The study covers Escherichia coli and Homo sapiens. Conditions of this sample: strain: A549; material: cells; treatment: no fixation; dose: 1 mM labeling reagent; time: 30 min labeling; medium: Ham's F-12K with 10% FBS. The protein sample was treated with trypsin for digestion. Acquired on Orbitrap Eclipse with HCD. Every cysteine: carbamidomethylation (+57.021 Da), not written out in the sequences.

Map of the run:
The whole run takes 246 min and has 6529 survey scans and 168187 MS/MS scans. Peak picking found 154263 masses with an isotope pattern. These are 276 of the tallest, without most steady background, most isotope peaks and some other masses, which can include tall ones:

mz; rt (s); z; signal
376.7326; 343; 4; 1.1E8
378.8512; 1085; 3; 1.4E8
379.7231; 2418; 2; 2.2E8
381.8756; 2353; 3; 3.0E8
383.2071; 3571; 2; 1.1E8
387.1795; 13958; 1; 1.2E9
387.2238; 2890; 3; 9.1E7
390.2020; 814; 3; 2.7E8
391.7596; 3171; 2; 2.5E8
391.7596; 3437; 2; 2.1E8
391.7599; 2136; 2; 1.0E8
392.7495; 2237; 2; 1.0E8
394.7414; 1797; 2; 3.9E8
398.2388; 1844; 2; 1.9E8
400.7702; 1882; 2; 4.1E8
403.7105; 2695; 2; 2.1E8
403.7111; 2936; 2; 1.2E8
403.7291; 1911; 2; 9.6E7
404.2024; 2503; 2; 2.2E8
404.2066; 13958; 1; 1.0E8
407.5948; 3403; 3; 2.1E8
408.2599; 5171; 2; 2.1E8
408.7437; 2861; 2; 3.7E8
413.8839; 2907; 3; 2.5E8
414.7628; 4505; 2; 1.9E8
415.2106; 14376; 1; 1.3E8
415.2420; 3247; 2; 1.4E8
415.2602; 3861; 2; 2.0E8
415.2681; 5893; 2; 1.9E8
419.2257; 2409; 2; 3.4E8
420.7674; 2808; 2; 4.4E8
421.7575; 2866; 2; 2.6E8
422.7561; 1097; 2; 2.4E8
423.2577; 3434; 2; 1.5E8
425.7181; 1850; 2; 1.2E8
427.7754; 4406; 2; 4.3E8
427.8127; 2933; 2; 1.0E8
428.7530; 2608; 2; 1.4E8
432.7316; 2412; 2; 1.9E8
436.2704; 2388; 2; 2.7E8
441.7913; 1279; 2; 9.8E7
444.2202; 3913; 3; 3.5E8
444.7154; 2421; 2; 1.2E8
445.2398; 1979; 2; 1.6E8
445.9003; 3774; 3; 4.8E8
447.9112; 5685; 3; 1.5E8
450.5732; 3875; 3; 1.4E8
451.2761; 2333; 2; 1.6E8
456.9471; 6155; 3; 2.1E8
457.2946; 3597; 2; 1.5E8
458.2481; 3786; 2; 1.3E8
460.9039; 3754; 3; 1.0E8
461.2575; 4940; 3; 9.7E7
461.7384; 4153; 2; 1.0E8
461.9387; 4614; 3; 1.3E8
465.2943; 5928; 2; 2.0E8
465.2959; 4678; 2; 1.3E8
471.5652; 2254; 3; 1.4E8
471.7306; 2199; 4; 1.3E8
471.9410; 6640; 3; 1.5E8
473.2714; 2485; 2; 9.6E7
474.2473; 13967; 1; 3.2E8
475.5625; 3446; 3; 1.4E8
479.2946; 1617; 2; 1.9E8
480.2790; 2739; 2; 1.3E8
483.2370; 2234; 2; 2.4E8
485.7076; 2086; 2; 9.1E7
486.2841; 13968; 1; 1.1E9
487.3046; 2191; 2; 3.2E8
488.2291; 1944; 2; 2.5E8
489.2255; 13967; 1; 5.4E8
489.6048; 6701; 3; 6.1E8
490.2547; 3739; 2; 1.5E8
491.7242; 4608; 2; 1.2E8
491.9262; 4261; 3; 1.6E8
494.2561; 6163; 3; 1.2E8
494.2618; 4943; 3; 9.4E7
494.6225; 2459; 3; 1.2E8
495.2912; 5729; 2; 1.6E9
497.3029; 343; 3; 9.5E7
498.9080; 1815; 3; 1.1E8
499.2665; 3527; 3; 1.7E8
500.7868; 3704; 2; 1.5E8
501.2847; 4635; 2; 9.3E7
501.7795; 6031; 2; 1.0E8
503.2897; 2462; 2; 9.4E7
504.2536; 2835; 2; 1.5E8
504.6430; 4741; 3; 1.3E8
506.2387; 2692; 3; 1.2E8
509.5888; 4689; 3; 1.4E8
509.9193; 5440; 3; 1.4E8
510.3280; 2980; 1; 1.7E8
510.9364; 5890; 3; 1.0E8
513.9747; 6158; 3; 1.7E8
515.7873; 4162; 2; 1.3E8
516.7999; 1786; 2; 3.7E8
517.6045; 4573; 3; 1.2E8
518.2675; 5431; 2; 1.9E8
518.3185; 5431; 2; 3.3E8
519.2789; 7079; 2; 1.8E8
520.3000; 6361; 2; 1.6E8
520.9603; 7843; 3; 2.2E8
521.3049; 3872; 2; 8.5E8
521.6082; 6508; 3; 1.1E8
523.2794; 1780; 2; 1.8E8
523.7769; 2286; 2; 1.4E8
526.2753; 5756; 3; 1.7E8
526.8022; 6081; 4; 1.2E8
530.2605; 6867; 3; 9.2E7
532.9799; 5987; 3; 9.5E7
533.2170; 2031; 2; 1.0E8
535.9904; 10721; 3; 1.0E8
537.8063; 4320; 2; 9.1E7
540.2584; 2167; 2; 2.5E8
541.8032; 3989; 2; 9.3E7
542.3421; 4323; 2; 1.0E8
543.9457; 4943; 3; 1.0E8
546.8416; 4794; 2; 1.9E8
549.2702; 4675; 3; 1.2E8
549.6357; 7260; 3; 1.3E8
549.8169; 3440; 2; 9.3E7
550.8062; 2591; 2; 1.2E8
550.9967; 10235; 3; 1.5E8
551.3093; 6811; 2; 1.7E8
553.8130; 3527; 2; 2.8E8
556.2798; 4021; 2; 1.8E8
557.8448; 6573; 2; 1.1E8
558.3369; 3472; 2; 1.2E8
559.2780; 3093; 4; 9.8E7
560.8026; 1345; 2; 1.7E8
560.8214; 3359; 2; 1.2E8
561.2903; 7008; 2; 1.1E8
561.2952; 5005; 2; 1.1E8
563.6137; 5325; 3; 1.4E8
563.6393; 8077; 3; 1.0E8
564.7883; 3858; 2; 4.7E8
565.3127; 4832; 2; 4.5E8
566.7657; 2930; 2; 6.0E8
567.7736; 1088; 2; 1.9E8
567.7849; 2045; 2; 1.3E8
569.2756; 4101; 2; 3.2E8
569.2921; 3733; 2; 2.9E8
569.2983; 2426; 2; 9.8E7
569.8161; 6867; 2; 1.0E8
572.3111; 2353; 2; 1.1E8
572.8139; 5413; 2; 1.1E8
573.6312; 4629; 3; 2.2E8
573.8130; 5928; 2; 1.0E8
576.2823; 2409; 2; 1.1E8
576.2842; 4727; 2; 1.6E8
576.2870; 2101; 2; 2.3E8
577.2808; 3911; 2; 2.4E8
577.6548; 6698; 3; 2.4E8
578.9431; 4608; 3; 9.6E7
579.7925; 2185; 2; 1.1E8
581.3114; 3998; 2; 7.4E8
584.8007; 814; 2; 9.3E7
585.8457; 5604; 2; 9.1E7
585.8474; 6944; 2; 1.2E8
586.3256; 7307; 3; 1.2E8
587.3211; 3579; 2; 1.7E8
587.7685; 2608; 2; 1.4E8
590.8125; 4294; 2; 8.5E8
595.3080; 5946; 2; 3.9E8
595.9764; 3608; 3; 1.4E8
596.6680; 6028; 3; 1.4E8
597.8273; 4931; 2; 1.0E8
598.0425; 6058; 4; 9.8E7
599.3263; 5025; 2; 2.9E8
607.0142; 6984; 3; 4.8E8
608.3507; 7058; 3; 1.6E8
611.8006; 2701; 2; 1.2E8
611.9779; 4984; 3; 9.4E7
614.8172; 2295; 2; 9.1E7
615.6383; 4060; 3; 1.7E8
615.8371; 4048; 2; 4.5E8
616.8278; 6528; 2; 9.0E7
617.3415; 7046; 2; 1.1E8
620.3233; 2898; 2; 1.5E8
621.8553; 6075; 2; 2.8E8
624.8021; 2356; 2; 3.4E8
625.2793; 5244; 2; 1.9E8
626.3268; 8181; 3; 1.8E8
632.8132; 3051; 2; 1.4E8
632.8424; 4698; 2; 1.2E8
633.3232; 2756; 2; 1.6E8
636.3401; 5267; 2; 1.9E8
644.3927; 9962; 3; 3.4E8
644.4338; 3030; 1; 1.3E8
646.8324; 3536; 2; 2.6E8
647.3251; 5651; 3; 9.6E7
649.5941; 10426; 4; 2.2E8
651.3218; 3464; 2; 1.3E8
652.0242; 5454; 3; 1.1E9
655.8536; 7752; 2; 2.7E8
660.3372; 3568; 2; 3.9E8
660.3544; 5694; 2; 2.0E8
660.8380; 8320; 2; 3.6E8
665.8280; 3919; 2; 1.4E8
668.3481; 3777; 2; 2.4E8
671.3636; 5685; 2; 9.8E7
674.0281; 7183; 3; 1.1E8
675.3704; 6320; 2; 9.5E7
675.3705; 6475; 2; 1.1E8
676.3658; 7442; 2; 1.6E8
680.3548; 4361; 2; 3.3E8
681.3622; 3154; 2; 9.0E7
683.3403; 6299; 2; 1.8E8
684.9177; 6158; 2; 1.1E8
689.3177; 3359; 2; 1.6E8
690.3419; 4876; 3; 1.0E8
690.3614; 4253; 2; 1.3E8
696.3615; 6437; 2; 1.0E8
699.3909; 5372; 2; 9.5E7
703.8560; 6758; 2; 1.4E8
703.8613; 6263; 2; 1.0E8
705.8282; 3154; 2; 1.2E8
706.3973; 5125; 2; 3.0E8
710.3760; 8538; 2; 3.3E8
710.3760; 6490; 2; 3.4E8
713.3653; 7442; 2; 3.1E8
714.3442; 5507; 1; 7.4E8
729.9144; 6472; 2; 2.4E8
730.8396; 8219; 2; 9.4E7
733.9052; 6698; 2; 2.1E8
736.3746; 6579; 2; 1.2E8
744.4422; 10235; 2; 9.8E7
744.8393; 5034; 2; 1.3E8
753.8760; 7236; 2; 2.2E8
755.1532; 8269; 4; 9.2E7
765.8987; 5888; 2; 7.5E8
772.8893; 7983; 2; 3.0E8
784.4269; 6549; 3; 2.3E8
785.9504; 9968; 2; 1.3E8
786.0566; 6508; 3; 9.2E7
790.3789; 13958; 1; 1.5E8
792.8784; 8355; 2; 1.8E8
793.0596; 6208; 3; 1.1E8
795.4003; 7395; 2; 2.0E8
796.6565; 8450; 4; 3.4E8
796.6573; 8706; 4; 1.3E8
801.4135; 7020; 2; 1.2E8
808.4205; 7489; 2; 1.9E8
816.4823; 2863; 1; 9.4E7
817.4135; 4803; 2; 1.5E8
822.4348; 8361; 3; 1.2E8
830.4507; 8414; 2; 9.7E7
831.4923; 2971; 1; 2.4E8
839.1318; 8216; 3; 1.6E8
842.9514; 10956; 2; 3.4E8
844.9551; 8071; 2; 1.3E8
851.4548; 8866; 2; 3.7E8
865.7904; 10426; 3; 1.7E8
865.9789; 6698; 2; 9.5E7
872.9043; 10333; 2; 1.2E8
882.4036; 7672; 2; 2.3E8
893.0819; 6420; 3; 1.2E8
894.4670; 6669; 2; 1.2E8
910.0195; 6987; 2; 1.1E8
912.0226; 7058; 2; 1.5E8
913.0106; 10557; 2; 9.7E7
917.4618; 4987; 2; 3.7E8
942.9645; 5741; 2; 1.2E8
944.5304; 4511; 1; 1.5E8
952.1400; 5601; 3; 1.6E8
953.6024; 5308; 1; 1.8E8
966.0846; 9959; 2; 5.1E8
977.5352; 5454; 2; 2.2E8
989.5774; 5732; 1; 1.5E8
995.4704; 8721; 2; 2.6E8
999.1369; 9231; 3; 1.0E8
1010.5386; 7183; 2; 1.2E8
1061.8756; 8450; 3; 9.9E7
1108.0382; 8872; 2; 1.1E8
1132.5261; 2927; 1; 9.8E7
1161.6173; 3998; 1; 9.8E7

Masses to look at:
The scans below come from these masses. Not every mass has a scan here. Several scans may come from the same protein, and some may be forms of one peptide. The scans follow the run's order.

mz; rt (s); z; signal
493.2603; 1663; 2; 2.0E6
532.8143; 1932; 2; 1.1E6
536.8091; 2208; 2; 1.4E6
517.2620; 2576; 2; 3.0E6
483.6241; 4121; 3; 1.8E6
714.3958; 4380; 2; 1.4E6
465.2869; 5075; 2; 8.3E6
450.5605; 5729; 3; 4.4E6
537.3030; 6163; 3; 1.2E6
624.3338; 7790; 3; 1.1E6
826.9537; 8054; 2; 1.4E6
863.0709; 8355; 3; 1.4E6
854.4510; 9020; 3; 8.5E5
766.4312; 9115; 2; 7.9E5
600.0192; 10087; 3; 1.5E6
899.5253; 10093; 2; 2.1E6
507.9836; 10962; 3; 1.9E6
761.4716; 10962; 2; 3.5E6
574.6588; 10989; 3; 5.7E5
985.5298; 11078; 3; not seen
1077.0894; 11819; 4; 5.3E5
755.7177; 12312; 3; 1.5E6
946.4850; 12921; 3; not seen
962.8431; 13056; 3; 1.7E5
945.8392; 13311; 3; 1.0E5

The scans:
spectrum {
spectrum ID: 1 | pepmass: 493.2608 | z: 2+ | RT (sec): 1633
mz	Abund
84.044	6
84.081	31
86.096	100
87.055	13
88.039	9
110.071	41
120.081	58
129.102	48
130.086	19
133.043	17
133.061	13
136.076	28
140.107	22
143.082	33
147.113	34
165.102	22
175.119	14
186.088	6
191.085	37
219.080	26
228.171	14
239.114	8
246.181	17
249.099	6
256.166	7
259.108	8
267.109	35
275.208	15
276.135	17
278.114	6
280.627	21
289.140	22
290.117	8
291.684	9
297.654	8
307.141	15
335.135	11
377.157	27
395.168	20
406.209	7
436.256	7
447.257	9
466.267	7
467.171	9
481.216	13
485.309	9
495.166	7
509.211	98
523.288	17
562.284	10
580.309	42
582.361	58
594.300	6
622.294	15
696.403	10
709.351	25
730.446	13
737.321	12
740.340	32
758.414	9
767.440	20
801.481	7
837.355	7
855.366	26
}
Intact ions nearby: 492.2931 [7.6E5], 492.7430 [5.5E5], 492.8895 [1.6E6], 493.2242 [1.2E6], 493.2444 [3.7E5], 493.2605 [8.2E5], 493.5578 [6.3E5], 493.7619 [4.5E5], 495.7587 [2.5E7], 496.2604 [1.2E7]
Annotation:
y1: 147.113
y2: 246.181
y5: 485.309
y6: 582.361
y6 2+: 291.684
y7: 696.403
y8: 767.440
b2: 219.080
b3: 290.117
b8: 740.340
y1-H2O: 129.102
y1-NH3: 130.086
y2-H2O: 228.171
a2: 191.085
int. PPAAV: 436.256
K-NH3 immonium: 84.081
N immonium: 87.055
Sequence: SMANPPAAVK, probability 99%
From: Cytoplasmic dynein 1 heavy chain 1 (DYNC1H1, Q14204)
Another precursor seems to contribute: HEQNIDCGGGYVK, 3+, precursor 492.89. Ions: b2 267.109, b3 395.168, y4 466.267, b4 509.211, y5 523.288, y6 580.309, b5 622.294, b6 737.321, y8 855.366

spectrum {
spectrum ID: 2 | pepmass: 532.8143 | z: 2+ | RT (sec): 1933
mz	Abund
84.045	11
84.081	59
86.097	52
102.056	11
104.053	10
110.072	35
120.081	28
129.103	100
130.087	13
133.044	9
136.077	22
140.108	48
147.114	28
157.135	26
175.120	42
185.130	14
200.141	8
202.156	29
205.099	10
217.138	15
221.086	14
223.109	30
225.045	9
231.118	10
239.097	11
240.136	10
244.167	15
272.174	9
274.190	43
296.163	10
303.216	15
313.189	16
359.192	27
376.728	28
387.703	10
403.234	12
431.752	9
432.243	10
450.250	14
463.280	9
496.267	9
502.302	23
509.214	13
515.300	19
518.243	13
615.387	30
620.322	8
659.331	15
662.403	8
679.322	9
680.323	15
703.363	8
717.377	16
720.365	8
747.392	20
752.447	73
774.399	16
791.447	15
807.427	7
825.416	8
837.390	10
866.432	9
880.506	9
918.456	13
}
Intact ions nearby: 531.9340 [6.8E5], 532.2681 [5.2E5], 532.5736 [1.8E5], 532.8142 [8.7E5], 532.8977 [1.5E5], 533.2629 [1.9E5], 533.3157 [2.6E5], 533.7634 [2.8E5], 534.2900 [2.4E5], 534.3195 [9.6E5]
Annotation:
y1: 175.120
y2: 274.190
y3: 403.234
y4: 502.302
y5: 615.387
y6: 752.447
y6 2+: 376.728
y7: 880.506
b2: 313.189
b3: 450.250
b5: 662.403
b6: 791.447
y7-H2O 2+: 431.752
b2-NH3: 296.163
b3-H2O: 432.243
a1: 157.135
E-H2O immonium: 84.045
L/I immonium: 86.097
E immonium: 102.056
H immonium: 110.072
Sequence: K(prop)QHLVEVR, probability 80%; alternatively (prop)-KQHLVEVR, probability 10%
The fragments leave the site open.
From: Cytoplasmic dynein 1 heavy chain 1 (DYNC1H1, Q14204)

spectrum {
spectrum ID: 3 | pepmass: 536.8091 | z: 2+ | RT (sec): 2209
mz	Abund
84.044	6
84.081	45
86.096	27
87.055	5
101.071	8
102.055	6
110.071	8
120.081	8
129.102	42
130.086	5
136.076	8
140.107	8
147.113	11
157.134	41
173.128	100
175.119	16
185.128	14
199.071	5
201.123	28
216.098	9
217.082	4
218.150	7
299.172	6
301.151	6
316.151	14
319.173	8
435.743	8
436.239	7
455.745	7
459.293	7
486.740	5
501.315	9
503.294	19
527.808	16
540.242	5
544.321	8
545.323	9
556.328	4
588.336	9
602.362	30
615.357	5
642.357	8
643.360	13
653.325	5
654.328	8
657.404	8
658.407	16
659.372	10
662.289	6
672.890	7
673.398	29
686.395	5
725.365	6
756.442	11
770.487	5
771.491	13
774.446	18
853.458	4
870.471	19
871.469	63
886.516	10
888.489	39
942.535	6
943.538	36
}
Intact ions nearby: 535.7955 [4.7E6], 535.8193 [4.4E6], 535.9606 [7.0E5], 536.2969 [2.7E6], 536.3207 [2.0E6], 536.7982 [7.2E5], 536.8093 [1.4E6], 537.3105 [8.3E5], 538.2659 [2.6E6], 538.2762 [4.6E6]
Annotation:
y1: 175.119
y3: 319.173
y4: 503.294
y5: 602.362
y6: 673.398
y7: 774.446
y8: 888.489
b2: 185.128
b3: 299.172
y7-H2O: 756.442
y8-H2O: 870.471
y8-NH3: 871.469
y8-H2O 2+: 435.743
y8-NH3 2+: 436.239
a2: 157.134
p-H2O 2+: 527.808
L/I immonium: 86.096
N immonium: 87.055
Sequence: AINTAVK(prop)SGR, probability 90%
From: Cytoplasmic dynein 1 heavy chain 1 (DYNC1H1, Q14204)

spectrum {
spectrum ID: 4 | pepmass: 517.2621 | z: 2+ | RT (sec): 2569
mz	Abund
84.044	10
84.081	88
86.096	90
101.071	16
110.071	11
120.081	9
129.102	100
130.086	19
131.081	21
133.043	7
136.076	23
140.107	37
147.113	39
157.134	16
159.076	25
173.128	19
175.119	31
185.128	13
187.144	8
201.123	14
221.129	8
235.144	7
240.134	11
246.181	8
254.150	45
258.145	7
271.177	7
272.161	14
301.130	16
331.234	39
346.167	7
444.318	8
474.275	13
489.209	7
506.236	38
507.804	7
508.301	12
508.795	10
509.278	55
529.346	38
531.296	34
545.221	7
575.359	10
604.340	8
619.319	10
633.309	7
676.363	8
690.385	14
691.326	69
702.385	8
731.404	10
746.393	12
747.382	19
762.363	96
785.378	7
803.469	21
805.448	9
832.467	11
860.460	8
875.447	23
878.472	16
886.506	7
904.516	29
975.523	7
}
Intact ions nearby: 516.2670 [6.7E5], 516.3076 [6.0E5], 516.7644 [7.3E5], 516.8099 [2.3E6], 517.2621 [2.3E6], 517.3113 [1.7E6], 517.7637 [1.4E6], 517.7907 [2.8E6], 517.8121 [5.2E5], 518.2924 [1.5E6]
Annotation:
y1: 147.113
y2: 246.181
y4: 474.275
y5: 531.296
y6: 691.326
y6 2+: 346.167
y7: 762.363
y8: 875.447
b2: 159.076
b3: 272.161
y1-H2O: 129.102
y1-NH3: 130.086
b3-H2O: 254.150
a2: 131.081
K-NH3 immonium: 84.081
L/I immonium: 86.096
C(cam) immonium: 133.043
Sequence: ASLACGPMVK, probability 99%
From: Cytoplasmic dynein 1 heavy chain 1 (DYNC1H1, Q14204)
Another precursor seems to contribute: RFSDIQIR, 2+, precursor 517.79. Ions: y1 175.119, b4 506.236, y4 529.346, b5 619.319, y6 731.404, b6 747.382, b7 860.460, y7 878.472

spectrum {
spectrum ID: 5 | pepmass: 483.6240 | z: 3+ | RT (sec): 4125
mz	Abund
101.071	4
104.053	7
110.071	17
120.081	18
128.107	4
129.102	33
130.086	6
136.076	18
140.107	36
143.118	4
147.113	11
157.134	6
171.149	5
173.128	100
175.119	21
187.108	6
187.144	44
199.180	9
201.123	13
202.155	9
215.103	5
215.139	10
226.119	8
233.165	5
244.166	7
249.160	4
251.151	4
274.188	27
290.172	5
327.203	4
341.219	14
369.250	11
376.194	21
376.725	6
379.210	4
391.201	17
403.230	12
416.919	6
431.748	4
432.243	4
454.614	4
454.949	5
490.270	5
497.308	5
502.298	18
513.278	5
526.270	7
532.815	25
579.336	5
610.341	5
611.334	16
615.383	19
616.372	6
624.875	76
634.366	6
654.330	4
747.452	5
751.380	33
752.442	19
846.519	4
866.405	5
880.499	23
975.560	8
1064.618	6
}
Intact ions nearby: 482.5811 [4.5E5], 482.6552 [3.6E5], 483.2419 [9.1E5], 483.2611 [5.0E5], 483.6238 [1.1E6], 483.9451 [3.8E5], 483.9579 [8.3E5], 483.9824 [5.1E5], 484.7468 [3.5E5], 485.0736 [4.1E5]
Annotation:
y1: 175.119
y2: 274.188
y3: 403.230
y4: 502.298
y5: 615.383
y6: 752.442
y6 2+: 376.725
y7: 880.499
y8: 1064.618
y8 2+: 532.815
y9 2+: 624.875
y9 3+: 416.919
y10 3+: 454.614
b2: 201.123
y7-H2O 2+: 431.748
y7-NH3 2+: 432.243
b9-H2O 2+: 579.336
a2: 173.128
int. HL: 251.151
int. K(prop)K(prop): 369.250
int. QHL: 379.210
int. K(prop)K(prop)Q: 497.308
int. K(prop)K(prop)QH: 634.366
Q immonium: 101.071
H immonium: 110.071
y10 3+ M+1: 454.949
Sequence: SIK(prop)K(prop)QHLVEVR, probability 90%
From: Cytoplasmic dynein 1 heavy chain 1 (DYNC1H1, Q14204)

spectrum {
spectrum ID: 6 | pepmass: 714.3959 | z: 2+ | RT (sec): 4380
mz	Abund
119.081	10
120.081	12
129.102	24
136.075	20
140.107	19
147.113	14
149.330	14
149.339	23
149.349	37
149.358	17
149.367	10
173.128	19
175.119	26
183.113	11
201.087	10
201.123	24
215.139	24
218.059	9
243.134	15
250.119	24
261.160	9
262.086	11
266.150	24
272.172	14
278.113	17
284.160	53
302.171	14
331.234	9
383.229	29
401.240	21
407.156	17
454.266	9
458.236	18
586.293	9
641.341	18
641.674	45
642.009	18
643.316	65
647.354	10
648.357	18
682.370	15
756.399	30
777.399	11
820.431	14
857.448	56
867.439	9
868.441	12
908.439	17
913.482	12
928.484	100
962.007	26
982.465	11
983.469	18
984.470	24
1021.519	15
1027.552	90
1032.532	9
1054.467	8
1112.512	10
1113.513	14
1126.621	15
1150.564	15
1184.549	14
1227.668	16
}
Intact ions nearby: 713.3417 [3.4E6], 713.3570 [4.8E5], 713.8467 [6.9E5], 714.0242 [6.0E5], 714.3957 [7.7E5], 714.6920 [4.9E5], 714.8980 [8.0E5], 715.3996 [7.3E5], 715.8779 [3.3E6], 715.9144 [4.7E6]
Annotation:
y1: 175.119
y4: 458.236
y5: 586.293
y6: 643.316
y7: 756.399
y8: 857.448
y9: 928.484
y10: 1027.552
y11: 1126.621
y12: 1227.668
b2: 201.123
b3: 302.171
b4: 401.240
b2-H2O: 183.113
b3-H2O: 284.160
b4-H2O: 383.229
a2: 173.128
int. TL: 215.139
Sequence: VTTVVATLGQGPER, probability 99%
From: Glycogen synthase kinase-3 alpha (GSK3A, P49840)

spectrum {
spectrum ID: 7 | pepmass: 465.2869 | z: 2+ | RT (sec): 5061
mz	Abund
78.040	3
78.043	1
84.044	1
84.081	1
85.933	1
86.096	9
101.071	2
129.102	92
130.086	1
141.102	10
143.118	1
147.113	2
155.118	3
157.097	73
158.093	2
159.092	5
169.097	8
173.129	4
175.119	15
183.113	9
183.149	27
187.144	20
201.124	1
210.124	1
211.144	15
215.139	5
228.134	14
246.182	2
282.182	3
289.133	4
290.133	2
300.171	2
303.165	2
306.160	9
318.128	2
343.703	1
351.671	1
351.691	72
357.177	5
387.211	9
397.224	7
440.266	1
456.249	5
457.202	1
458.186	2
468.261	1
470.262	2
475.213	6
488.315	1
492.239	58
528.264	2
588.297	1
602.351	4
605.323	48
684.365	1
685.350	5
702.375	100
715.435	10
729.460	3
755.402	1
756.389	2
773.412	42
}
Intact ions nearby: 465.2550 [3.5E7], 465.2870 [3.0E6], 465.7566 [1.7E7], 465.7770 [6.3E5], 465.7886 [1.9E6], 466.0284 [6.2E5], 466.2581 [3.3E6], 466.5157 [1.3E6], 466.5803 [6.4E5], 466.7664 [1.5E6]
Annotation:
y1: 147.113
y2: 246.182
y5: 602.351
y6: 715.435
b2: 215.139
y1-H2O: 129.102
y1-NH3: 130.086
a2: 187.144
E-H2O immonium: 84.044
K-NH3 immonium: 84.081
L/I immonium: 86.096
Sequence: TLINELVK, probability 90%
From: Cytoplasmic dynein 1 heavy chain 1 (DYNC1H1, Q14204)

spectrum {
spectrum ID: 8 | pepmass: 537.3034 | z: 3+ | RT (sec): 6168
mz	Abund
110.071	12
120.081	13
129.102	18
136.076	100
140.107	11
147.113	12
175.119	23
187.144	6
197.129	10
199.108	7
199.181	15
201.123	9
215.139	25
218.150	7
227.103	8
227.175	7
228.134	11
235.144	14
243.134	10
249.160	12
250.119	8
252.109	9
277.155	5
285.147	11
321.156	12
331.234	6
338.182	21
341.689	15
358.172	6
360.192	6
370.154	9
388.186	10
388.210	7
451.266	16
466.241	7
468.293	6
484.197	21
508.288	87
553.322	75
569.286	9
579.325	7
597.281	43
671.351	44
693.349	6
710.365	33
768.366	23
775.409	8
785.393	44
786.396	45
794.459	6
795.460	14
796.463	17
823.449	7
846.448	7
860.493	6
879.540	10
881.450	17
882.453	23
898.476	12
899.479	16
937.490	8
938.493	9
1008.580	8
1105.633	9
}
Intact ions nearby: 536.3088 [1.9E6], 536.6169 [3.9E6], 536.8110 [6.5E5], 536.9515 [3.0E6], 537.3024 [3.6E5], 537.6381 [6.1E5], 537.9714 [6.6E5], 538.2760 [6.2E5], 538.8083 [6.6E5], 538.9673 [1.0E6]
Annotation:
y1: 147.113
y2: 218.150
y3: 331.234
y4: 468.293
y7: 879.540
y8: 1008.580
y9: 1105.633
y9 2+: 553.322
b2: 243.134
y1-H2O: 129.102
y2-NH3: 201.123
y4-NH3: 451.266
b3-H2O: 388.186
a2: 215.139
int. YVP: 360.192
int. PENK(prop)LH: 775.409
H immonium: 110.071
Y immonium: 136.076
Sequence: ELYVPENK(prop)LHLAK, probability 90%
From: Bifunctional 3'-phosphoadenosine 5'-phosphosulfate synthase 1 (PAPSS1, O43252)

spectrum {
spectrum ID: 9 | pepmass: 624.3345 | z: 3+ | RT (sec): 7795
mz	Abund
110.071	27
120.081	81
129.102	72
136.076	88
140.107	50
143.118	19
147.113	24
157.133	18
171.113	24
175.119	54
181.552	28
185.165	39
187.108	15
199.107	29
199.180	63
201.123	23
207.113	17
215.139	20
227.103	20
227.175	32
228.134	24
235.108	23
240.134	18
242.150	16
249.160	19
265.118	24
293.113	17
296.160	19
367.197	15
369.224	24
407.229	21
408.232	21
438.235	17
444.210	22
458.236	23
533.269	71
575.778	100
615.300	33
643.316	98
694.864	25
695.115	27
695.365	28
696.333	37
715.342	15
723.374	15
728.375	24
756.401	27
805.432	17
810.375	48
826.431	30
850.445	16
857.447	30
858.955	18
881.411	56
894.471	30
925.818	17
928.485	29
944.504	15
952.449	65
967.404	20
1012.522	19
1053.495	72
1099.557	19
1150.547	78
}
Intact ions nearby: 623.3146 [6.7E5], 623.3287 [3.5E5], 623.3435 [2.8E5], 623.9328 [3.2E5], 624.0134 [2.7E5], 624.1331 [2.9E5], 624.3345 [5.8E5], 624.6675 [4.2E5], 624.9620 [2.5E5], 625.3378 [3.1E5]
Annotation:
y1: 175.119
y4: 458.236
y6: 643.316
y7: 756.401
y8: 857.447
y9: 928.485
b4: 444.210
b8-H2O: 826.431
Sequence: DSGK(prop)VTTVVATLGQGPER, probability 40%
From: Glycogen synthase kinase-3 alpha (GSK3A, P49840), if the peptide is right

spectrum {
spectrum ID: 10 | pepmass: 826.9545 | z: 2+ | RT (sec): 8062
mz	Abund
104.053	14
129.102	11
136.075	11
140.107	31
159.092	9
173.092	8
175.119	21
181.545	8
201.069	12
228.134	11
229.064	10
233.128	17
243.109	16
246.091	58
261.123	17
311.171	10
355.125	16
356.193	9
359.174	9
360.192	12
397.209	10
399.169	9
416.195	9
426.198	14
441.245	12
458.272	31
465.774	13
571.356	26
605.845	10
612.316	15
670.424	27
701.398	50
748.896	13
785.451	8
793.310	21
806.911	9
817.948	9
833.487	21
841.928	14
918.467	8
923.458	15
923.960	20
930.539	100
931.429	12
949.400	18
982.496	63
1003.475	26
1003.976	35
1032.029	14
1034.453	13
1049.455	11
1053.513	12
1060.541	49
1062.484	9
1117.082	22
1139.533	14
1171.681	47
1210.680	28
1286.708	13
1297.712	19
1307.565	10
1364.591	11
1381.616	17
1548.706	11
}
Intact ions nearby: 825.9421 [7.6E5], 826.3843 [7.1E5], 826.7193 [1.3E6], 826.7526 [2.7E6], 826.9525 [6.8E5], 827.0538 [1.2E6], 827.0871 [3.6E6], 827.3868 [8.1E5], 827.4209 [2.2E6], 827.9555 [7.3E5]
Annotation:
y6: 701.398
y10: 1210.680
y10 2+: 605.845
y11: 1297.712
b2: 243.109
b3: 356.193
y1-H2O: 129.102
b4-NH3: 426.198
p-H2O 2+: 817.948
W immonium: 159.092
Sequence: QNISPDK(prop)IPWSALK, probability 40%
From: Cytoplasmic dynein 1 heavy chain 1 (DYNC1H1, Q14204), if the peptide is right

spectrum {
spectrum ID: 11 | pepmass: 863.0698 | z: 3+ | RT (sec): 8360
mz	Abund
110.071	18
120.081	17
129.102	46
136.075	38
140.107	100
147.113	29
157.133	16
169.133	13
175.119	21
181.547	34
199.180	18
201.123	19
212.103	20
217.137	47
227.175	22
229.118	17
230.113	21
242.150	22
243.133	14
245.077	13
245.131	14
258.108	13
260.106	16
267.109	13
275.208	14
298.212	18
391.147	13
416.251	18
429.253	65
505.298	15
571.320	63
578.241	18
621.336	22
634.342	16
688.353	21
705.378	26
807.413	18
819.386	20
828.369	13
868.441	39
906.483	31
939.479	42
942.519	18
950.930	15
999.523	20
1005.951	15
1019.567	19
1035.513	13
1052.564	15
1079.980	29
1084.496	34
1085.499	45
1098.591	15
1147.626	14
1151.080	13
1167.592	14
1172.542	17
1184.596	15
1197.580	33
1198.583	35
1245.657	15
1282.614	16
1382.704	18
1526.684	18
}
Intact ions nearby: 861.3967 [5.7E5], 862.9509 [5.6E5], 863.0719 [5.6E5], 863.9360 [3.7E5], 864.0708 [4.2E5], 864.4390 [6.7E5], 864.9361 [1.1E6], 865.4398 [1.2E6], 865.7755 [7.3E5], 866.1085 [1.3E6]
Annotation:
y1: 147.113
y2: 275.208
y4: 505.298
y5: 634.342
y6: 705.378
y7: 868.441
y8: 939.479
y9: 1052.564
y10: 1167.592
y11: 1282.614
y13: 1526.684
y14 2+: 828.369
y18 2+: 1079.980
b2: 245.131
b3: 429.253
b5: 688.353
b6: 819.386
y1-H2O: 129.102
y17-NH3 2+: 1005.951
a2: 217.137
int. MQM: 391.147
Y immonium: 136.075
Sequence: MLK(prop)MQMLEDEDDLAYAETEKK, probability 90%
From: Cytoplasmic dynein 1 heavy chain 1 (DYNC1H1, Q14204)

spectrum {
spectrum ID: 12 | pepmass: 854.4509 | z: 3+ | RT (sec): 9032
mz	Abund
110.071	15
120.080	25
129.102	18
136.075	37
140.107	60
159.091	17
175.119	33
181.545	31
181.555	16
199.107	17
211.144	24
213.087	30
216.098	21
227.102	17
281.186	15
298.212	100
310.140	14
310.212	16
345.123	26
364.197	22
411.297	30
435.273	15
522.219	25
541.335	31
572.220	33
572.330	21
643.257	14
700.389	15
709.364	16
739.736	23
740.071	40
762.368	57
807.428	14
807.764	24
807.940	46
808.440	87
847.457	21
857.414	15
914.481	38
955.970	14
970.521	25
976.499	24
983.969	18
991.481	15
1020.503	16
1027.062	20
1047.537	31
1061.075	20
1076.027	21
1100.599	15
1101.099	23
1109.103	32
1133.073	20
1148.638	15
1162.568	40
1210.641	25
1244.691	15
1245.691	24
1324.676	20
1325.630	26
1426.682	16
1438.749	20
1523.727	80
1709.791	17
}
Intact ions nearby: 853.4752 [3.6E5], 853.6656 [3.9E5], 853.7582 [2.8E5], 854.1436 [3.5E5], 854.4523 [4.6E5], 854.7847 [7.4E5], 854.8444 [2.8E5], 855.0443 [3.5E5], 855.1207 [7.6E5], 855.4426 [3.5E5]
Annotation:
y1: 175.119
y3: 435.273
y4: 572.330
y5: 700.389
y6: 847.457
y7: 976.499
y8: 1047.537
y9: 1162.568
y10: 1325.630
y11: 1426.682
y12: 1523.727
y12 2+: 762.368
y14: 1709.791
y17 2+: 983.969
y18 2+: 1076.027
b2: 298.212
b3: 411.297
b2-NH3: 281.186
H immonium: 110.071
F immonium: 120.080
Y immonium: 136.075
Sequence: IK(prop)LK(prop)GTVGEPTYDAEFQHFLR, probability 90%
From: Cytoplasmic dynein 1 heavy chain 1 (DYNC1H1, Q14204)

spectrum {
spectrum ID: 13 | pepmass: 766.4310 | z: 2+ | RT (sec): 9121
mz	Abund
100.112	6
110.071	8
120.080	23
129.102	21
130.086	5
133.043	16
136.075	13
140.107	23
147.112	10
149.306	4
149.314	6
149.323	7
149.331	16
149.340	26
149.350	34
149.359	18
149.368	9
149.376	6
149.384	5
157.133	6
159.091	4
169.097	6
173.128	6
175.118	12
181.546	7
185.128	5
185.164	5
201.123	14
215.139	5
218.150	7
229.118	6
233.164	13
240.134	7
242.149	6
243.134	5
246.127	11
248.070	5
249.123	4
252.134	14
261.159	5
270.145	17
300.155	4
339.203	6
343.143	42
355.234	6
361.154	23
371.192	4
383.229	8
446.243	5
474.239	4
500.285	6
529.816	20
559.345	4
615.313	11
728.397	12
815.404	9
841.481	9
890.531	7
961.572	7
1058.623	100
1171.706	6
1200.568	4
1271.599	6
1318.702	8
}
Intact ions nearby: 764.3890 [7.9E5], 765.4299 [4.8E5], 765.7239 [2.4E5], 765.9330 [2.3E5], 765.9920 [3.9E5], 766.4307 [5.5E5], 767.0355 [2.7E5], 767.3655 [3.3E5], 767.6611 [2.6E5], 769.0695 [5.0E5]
Annotation:
y1: 147.112
y2: 218.150
y5: 559.345
y7: 890.531
y8: 961.572
y9: 1058.623
y9 2+: 529.816
y10: 1171.706
b2: 201.123
b3: 361.154
b4: 474.239
y1-H2O: 129.102
y1-NH3: 130.086
b3-H2O: 343.143
a2: 173.128
a4: 446.243
int. PAFK(prop): 500.285
int. PAFK(prop)D: 615.313
int. PAFK(prop)DL: 728.397
F immonium: 120.080
C(cam) immonium: 133.043
Sequence: LSCLPAFK(prop)DLIAK, probability 90%
From: Cytoplasmic dynein 1 heavy chain 1 (DYNC1H1, Q14204)

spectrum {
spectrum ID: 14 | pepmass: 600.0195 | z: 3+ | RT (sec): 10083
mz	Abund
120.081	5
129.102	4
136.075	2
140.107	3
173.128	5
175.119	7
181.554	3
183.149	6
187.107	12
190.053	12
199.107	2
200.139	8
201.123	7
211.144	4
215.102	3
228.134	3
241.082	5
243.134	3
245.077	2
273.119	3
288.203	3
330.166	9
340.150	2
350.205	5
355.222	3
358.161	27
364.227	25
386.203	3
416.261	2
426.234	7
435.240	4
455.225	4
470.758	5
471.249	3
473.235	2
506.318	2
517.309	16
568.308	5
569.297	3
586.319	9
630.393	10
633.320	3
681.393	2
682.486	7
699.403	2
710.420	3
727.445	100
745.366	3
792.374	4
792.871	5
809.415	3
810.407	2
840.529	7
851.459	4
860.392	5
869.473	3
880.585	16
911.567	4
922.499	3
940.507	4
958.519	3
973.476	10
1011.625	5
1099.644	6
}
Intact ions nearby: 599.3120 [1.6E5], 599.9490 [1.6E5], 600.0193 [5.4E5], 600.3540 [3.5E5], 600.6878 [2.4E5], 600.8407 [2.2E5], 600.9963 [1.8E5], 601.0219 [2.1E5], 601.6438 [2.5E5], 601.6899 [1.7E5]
Annotation:
y1: 175.119
y2: 288.203
y3: 416.261
y4: 517.309
y5: 630.393
y6: 727.445
y6 2+: 364.227
y7: 840.529
y8: 911.567
y10: 1099.644
b2: 201.123
b6: 586.319
b7: 699.403
b10: 958.519
y6-NH3: 710.420
y6-H2O 2+: 355.222
b6-H2O: 568.308
b6-NH3: 569.297
b7-H2O: 681.393
b9-H2O: 869.473
b10-H2O: 940.507
a2: 173.128
int. LP-CO: 183.149
int. LP: 211.144
int. SNA: 273.119
int. LSNA: 386.203
Sequence: LSLSNAISTALPLTQLR, probability 99%
From: Cytoplasmic dynein 1 heavy chain 1 (DYNC1H1, Q14204)

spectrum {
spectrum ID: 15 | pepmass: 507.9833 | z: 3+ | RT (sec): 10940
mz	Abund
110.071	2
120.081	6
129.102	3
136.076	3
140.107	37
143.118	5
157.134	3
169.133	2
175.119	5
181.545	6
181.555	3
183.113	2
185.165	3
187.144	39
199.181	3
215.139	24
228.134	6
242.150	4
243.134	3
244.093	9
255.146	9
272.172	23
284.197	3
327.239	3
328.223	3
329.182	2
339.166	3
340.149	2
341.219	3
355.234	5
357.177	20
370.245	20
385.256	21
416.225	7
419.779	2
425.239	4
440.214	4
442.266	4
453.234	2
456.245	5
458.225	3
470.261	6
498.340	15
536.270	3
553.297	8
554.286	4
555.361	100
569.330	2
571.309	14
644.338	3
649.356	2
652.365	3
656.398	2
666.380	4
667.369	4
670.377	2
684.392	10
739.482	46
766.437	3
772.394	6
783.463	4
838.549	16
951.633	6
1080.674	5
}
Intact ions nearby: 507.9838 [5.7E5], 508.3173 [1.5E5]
Relative to scan 7, the neutral mass is about 592.37 Da heavier. Recurring here: that scan's b2. Moved by the same mass: scan 7's y1 to 739.482 (y6 here), y2 to 838.549 (y7 here).
Annotation:
y1: 175.119
y2: 272.172
y3: 385.256
y4: 498.340
y5: 555.361
y6: 739.482
y6 2+: 370.245
y7: 838.549
y7 2+: 419.779
y8: 951.633
y9: 1080.674
b2: 215.139
b3: 328.223
b4: 442.266
b5: 571.309
b6: 684.392
b7: 783.463
y2-NH3: 255.146
b4-NH3: 425.239
b5-H2O: 553.297
b5-NH3: 554.286
b6-H2O: 666.380
b6-NH3: 667.369
b7-NH3: 766.437
a2: 187.144
a6: 656.398
int. IN: 228.134
int. K(prop)G: 242.150
int. EL: 243.134
int. NE: 244.093
int. VK(prop): 284.197
int. INE-H2O: 339.166
int. LIN: 341.219
int. K(prop)GI: 355.234
int. INE: 357.177
int. NELV: 456.245
int. LINE: 470.261
Sequence: TLINELVK(prop)GILPR, probability 90%
From: Cytoplasmic dynein 1 heavy chain 1 (DYNC1H1, Q14204)

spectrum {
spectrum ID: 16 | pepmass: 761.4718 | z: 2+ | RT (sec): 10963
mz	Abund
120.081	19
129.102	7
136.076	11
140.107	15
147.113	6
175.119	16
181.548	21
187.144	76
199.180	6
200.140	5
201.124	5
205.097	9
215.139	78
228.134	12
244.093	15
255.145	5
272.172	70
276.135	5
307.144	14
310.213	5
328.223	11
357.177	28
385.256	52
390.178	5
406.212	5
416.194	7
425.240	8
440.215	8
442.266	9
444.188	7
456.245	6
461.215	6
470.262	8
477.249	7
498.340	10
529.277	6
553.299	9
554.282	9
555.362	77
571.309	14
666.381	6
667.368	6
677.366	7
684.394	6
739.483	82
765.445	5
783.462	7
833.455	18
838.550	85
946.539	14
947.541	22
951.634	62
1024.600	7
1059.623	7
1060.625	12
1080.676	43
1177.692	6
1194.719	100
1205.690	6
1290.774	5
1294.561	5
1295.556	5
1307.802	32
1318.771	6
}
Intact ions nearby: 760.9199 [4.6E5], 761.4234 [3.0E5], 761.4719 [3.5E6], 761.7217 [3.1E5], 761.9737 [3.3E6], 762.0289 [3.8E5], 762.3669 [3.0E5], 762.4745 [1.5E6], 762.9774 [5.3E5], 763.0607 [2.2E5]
The same neutral mass as scan 15, at another charge and at about the same time. The peaks in common include that scan's y2, y3, y4, y5, y6, y7, y8 and y9.
Annotation:
y1: 175.119
y2: 272.172
y3: 385.256
y4: 498.340
y5: 555.362
y6: 739.483
y7: 838.550
y8: 951.634
y9: 1080.676
y10: 1194.719
y11: 1307.802
b2: 215.139
b3: 328.223
b4: 442.266
b5: 571.309
b6: 684.394
b7: 783.462
b9: 1024.600
y2-NH3: 255.145
y10-NH3: 1177.692
y11-NH3: 1290.774
b3-H2O: 310.213
b4-NH3: 425.240
b5-H2O: 553.299
b5-NH3: 554.282
b6-H2O: 666.381
b6-NH3: 667.368
b7-H2O: 765.445
a2: 187.144
int. IN-CO: 200.140
int. IN: 228.134
int. NE: 244.093
int. INE: 357.177
int. NELV: 456.245
int. LINE: 470.262
Sequence: TLINELVK(prop)GILPR, probability 90%
From: Cytoplasmic dynein 1 heavy chain 1 (DYNC1H1, Q14204)

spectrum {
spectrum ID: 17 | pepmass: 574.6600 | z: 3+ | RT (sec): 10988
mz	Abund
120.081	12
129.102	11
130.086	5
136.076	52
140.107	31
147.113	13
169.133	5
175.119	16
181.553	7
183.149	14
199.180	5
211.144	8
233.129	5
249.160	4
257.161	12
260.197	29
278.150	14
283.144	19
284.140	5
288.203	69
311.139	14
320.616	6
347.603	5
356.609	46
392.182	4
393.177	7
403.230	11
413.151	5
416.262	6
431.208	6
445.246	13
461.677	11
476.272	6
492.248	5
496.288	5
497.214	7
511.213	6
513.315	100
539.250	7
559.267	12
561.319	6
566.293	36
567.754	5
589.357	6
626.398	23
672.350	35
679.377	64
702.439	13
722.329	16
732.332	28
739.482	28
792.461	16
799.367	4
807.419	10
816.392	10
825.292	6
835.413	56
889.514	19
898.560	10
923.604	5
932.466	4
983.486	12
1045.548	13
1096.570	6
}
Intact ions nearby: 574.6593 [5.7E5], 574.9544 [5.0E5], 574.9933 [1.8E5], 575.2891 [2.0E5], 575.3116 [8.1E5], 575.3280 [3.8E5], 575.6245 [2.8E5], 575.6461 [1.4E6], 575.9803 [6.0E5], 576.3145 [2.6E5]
Annotation:
y1: 175.119
y3: 416.262
y4: 513.315
y4 2+: 257.161
y5: 626.398
y6: 739.482
y7: 923.604
b2: 311.139
b4: 539.250
b6: 799.367
b7: 983.486
b7 2+: 492.248
b8: 1096.570
y4-NH3: 496.288
a2: 283.144
int. YID: 392.182
int. PYK(prop): 445.246
F immonium: 120.081
Y immonium: 136.076
Sequence: FYIDPYK(prop)LLPLQR, probability 90%
From: H/ACA ribonucleoprotein complex subunit 1 (GAR1, Q9NY12)

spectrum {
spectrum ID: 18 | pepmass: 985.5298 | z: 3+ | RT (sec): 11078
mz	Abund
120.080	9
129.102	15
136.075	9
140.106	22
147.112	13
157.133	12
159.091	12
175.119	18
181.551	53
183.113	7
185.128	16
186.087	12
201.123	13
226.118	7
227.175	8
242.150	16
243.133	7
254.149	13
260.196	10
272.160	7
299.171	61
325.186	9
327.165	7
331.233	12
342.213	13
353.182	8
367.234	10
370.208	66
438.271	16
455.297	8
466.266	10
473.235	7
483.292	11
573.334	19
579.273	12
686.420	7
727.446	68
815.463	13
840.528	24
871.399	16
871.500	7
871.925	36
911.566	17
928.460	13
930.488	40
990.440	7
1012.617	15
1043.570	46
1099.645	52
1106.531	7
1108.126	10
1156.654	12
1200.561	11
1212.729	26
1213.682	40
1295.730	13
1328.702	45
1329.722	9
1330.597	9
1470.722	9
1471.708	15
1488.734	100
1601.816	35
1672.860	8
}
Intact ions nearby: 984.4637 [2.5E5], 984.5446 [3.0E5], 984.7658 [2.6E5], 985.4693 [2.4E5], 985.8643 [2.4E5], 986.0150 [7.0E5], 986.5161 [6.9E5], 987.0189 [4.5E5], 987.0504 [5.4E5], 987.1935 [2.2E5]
Annotation: -
Sequence: unassigned

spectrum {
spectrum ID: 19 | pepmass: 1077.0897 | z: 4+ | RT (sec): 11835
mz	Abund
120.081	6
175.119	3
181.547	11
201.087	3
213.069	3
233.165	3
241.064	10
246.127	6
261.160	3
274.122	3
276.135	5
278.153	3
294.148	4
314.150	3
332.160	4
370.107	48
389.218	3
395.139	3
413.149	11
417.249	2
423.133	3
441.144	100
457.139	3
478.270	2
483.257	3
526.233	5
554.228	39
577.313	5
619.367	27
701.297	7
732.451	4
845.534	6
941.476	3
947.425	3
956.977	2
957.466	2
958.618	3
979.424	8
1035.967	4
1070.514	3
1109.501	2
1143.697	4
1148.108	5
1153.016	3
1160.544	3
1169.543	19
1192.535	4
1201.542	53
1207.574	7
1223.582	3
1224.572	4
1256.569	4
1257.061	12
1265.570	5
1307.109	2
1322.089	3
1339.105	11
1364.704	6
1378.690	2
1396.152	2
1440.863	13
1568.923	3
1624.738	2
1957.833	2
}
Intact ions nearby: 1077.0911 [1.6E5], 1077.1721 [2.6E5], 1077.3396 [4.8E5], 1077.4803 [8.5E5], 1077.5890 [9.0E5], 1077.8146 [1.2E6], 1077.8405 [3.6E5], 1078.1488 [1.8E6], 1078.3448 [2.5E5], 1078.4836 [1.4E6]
Annotation:
y1: 175.119
y5: 619.367
y6: 732.451
y7: 845.534
y8: 958.618
y10: 1143.697
y13: 1440.863
y14: 1568.923
b2: 274.122
b12: 1364.704
a2: 246.127
F immonium: 120.081
Sequence: CLGTQLPNNRPLPPLFNFSAGELSIQPSLNAILIPPHLR, probability 90%
From: Glycogen synthase kinase-3 alpha (GSK3A, P49840)

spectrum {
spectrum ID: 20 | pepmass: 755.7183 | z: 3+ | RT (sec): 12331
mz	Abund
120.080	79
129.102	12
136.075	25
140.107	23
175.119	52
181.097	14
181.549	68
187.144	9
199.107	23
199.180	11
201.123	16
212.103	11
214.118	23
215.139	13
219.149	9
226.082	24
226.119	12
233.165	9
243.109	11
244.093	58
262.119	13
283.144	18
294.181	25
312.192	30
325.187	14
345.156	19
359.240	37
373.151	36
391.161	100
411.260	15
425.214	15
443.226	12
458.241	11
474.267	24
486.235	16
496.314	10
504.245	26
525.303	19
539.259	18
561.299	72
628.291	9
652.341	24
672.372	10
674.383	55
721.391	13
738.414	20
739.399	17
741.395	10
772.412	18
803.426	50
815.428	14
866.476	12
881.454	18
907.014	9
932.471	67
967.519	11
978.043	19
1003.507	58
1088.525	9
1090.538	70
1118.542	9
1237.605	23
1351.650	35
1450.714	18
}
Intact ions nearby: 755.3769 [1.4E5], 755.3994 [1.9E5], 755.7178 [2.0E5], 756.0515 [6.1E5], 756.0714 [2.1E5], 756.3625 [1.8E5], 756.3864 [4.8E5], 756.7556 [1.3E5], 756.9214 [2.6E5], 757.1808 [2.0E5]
Annotation:
y1: 175.119
y3: 359.240
y4: 474.267
y5: 561.299
y6: 674.383
y7: 803.426
y8: 932.471
y9: 1003.507
y10: 1090.538
y11: 1237.605
y12: 1351.650
y13: 1450.714
y16 2+: 881.454
b2: 244.093
b3: 391.161
b4: 504.245
b7: 815.428
b2-H2O: 226.082
b3-H2O: 373.151
b4-H2O: 486.235
int. PT-H2O: 181.097
int. TI-CO: 187.144
int. PT: 199.107
int. IS: 201.123
int. VN: 214.118
int. TI: 215.139
int. NF: 262.119
int. IPT-H2O: 294.181
int. IPT: 312.192
int. PTIV: 411.260
int. PTIVN: 525.303
int. PTIVNF: 672.372
F immonium: 120.080
Sequence: ENFIPTIVNFSAEEISDAIR, probability 99%
From: Cytoplasmic dynein 1 heavy chain 1 (DYNC1H1, Q14204)

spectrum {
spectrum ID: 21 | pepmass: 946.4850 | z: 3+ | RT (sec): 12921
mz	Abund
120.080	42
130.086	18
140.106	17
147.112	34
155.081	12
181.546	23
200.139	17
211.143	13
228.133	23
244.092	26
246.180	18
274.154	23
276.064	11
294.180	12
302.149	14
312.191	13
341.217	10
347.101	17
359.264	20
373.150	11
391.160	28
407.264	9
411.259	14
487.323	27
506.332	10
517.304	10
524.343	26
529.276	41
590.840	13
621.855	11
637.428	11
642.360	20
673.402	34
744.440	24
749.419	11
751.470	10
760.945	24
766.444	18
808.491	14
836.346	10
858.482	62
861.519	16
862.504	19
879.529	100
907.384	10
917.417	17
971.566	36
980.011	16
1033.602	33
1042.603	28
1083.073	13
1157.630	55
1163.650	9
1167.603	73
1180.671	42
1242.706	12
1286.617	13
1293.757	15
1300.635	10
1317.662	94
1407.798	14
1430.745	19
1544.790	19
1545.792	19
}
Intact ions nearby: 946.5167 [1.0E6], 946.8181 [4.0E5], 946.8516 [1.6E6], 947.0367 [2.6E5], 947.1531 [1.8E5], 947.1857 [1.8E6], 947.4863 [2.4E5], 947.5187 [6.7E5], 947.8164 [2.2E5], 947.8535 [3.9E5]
Annotation: -
Sequence: not identified

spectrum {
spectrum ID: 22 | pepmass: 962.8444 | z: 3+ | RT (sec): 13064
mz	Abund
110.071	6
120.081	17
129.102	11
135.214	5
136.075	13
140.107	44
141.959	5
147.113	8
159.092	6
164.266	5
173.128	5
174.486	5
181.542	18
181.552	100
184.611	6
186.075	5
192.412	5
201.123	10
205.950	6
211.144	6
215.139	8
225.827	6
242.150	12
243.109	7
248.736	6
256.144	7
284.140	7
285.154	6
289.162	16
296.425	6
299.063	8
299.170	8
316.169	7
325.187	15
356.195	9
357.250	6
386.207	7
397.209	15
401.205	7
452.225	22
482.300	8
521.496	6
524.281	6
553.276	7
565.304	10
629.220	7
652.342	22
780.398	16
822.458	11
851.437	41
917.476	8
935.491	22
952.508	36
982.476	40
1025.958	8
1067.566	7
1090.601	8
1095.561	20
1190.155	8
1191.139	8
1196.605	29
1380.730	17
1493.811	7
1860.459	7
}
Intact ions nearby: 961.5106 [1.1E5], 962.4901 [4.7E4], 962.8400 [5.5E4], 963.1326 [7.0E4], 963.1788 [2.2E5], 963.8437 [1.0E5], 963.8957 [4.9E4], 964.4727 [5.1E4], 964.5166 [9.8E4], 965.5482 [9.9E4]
Annotation:
y3: 289.162
y4: 452.225
y5: 565.304
y6: 652.342
y7: 780.398
y8: 851.437
y9: 982.476
y10: 1095.561
y11: 1196.605
y12: 1380.730
y13: 1493.811
b2: 243.109
b3: 356.195
b8: 952.508
b8-NH3: 935.491
int. IS-CO: 173.128
int. IS: 201.123
int. IP: 211.144
int. TL: 215.139
int. PW-CO: 256.144
int. PW: 284.140
int. LMA: 316.169
int. PDK(prop): 397.209
Y immonium: 136.075
W immonium: 159.092
Sequence: QNISPDK(prop)IPWSALK(prop)TLMAQSIYGGR, probability 85%
From: Cytoplasmic dynein 1 heavy chain 1 (DYNC1H1, Q14204)

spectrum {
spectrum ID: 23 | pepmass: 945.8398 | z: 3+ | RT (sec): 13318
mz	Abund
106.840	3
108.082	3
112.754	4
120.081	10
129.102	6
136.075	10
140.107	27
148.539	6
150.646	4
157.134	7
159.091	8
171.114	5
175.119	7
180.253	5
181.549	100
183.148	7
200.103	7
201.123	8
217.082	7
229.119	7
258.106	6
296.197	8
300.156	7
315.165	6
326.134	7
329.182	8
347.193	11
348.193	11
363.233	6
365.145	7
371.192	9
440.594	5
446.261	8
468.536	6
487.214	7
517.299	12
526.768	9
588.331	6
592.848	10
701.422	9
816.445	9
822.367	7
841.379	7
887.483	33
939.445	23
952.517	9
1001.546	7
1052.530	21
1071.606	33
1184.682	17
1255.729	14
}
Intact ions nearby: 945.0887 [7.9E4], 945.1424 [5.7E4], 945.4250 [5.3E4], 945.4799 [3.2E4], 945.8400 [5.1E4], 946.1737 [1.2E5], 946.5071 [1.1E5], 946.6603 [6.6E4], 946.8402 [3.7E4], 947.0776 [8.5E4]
Annotation:
y3: 347.193
y4: 446.261
y5: 517.299
y6: 588.331
y7: 701.422
y8: 816.445
y9: 887.483
y10: 1071.606
y11: 1184.682
y11 2+: 592.848
y12: 1255.729
b2: 348.193
b7: 939.445
b8: 1052.530
b8 2+: 526.768
y1-H2O: 129.102
y2-NH3: 201.123
y3-H2O: 329.182
b6-H2O: 822.367
int. AV: 171.114
int. AQ: 200.103
int. SE: 217.082
int. DL: 229.119
int. ADL: 300.156
int. K(prop)AD: 371.192
Y immonium: 136.075
Sequence: YK(prop)EEYAVLISEAQAIK(prop)ADLAAVEAK, probability 90%
From: Cytoplasmic dynein 1 heavy chain 1 (DYNC1H1, Q14204)

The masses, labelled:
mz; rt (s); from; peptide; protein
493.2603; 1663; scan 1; SMANPPAAVK; DYNC1H1
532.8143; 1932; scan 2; K(prop)QHLVEVR (site uncertain); DYNC1H1
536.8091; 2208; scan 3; AINTAVK(prop)SGR; DYNC1H1
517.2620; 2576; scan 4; ASLACGPMVK; DYNC1H1
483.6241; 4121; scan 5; SIK(prop)K(prop)QHLVEVR; DYNC1H1
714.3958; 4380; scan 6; VTTVVATLGQGPER; GSK3A
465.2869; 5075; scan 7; TLINELVK; DYNC1H1
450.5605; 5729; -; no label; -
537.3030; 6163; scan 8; ELYVPENK(prop)LHLAK; PAPSS1
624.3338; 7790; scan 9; DSGK(prop)VTTVVATLGQGPER (only a guess); GSK3A, if the peptide is right
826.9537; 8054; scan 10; QNISPDK(prop)IPWSALK (only a guess); DYNC1H1, if the peptide is right
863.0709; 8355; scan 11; MLK(prop)MQMLEDEDDLAYAETEKK; DYNC1H1
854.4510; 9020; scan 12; IK(prop)LK(prop)GTVGEPTYDAEFQHFLR; DYNC1H1
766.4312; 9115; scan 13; LSCLPAFK(prop)DLIAK; DYNC1H1
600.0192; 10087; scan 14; LSLSNAISTALPLTQLR; DYNC1H1
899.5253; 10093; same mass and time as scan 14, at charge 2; LSLSNAISTALPLTQLR; DYNC1H1
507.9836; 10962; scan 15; TLINELVK(prop)GILPR; DYNC1H1
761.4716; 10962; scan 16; TLINELVK(prop)GILPR; DYNC1H1
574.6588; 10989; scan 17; FYIDPYK(prop)LLPLQR; GAR1
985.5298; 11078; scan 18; no label; -
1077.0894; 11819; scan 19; CLGTQLPNNRPLPPLFNFSAGELSIQPSLNAILIPPHLR; GSK3A
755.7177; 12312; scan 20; ENFIPTIVNFSAEEISDAIR; DYNC1H1
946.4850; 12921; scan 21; no label; -
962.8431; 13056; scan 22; QNISPDK(prop)IPWSALK(prop)TLMAQSIYGGR; DYNC1H1
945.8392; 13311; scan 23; YK(prop)EEYAVLISEAQAIK(prop)ADLAAVEAK; DYNC1H1

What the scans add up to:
- Scans 1, 2, 3, 4, 5, 7, 11, 12, 13, 14, 15, 16, 20, 22 and 23: 14 peptides of Cytoplasmic dynein 1 heavy chain 1 (DYNC1H1, Q14204). These scans cover residues 3298-3318, 3345-3364, 3385-3394, 3447-3471, 3890-3910, 3938-3950, 4083-4092, 4231-4255, 4343-4363, 4450-4462 and 4575-4591 of its 4646 residues. Scan 10 may belong here too.
- Scans 6 and 19: 2 peptides of Glycogen synthase kinase-3 alpha (GSK3A, P49840). These scans cover residues 100-113 and 408-446 of its 483 residues. Scan 9 may belong here too.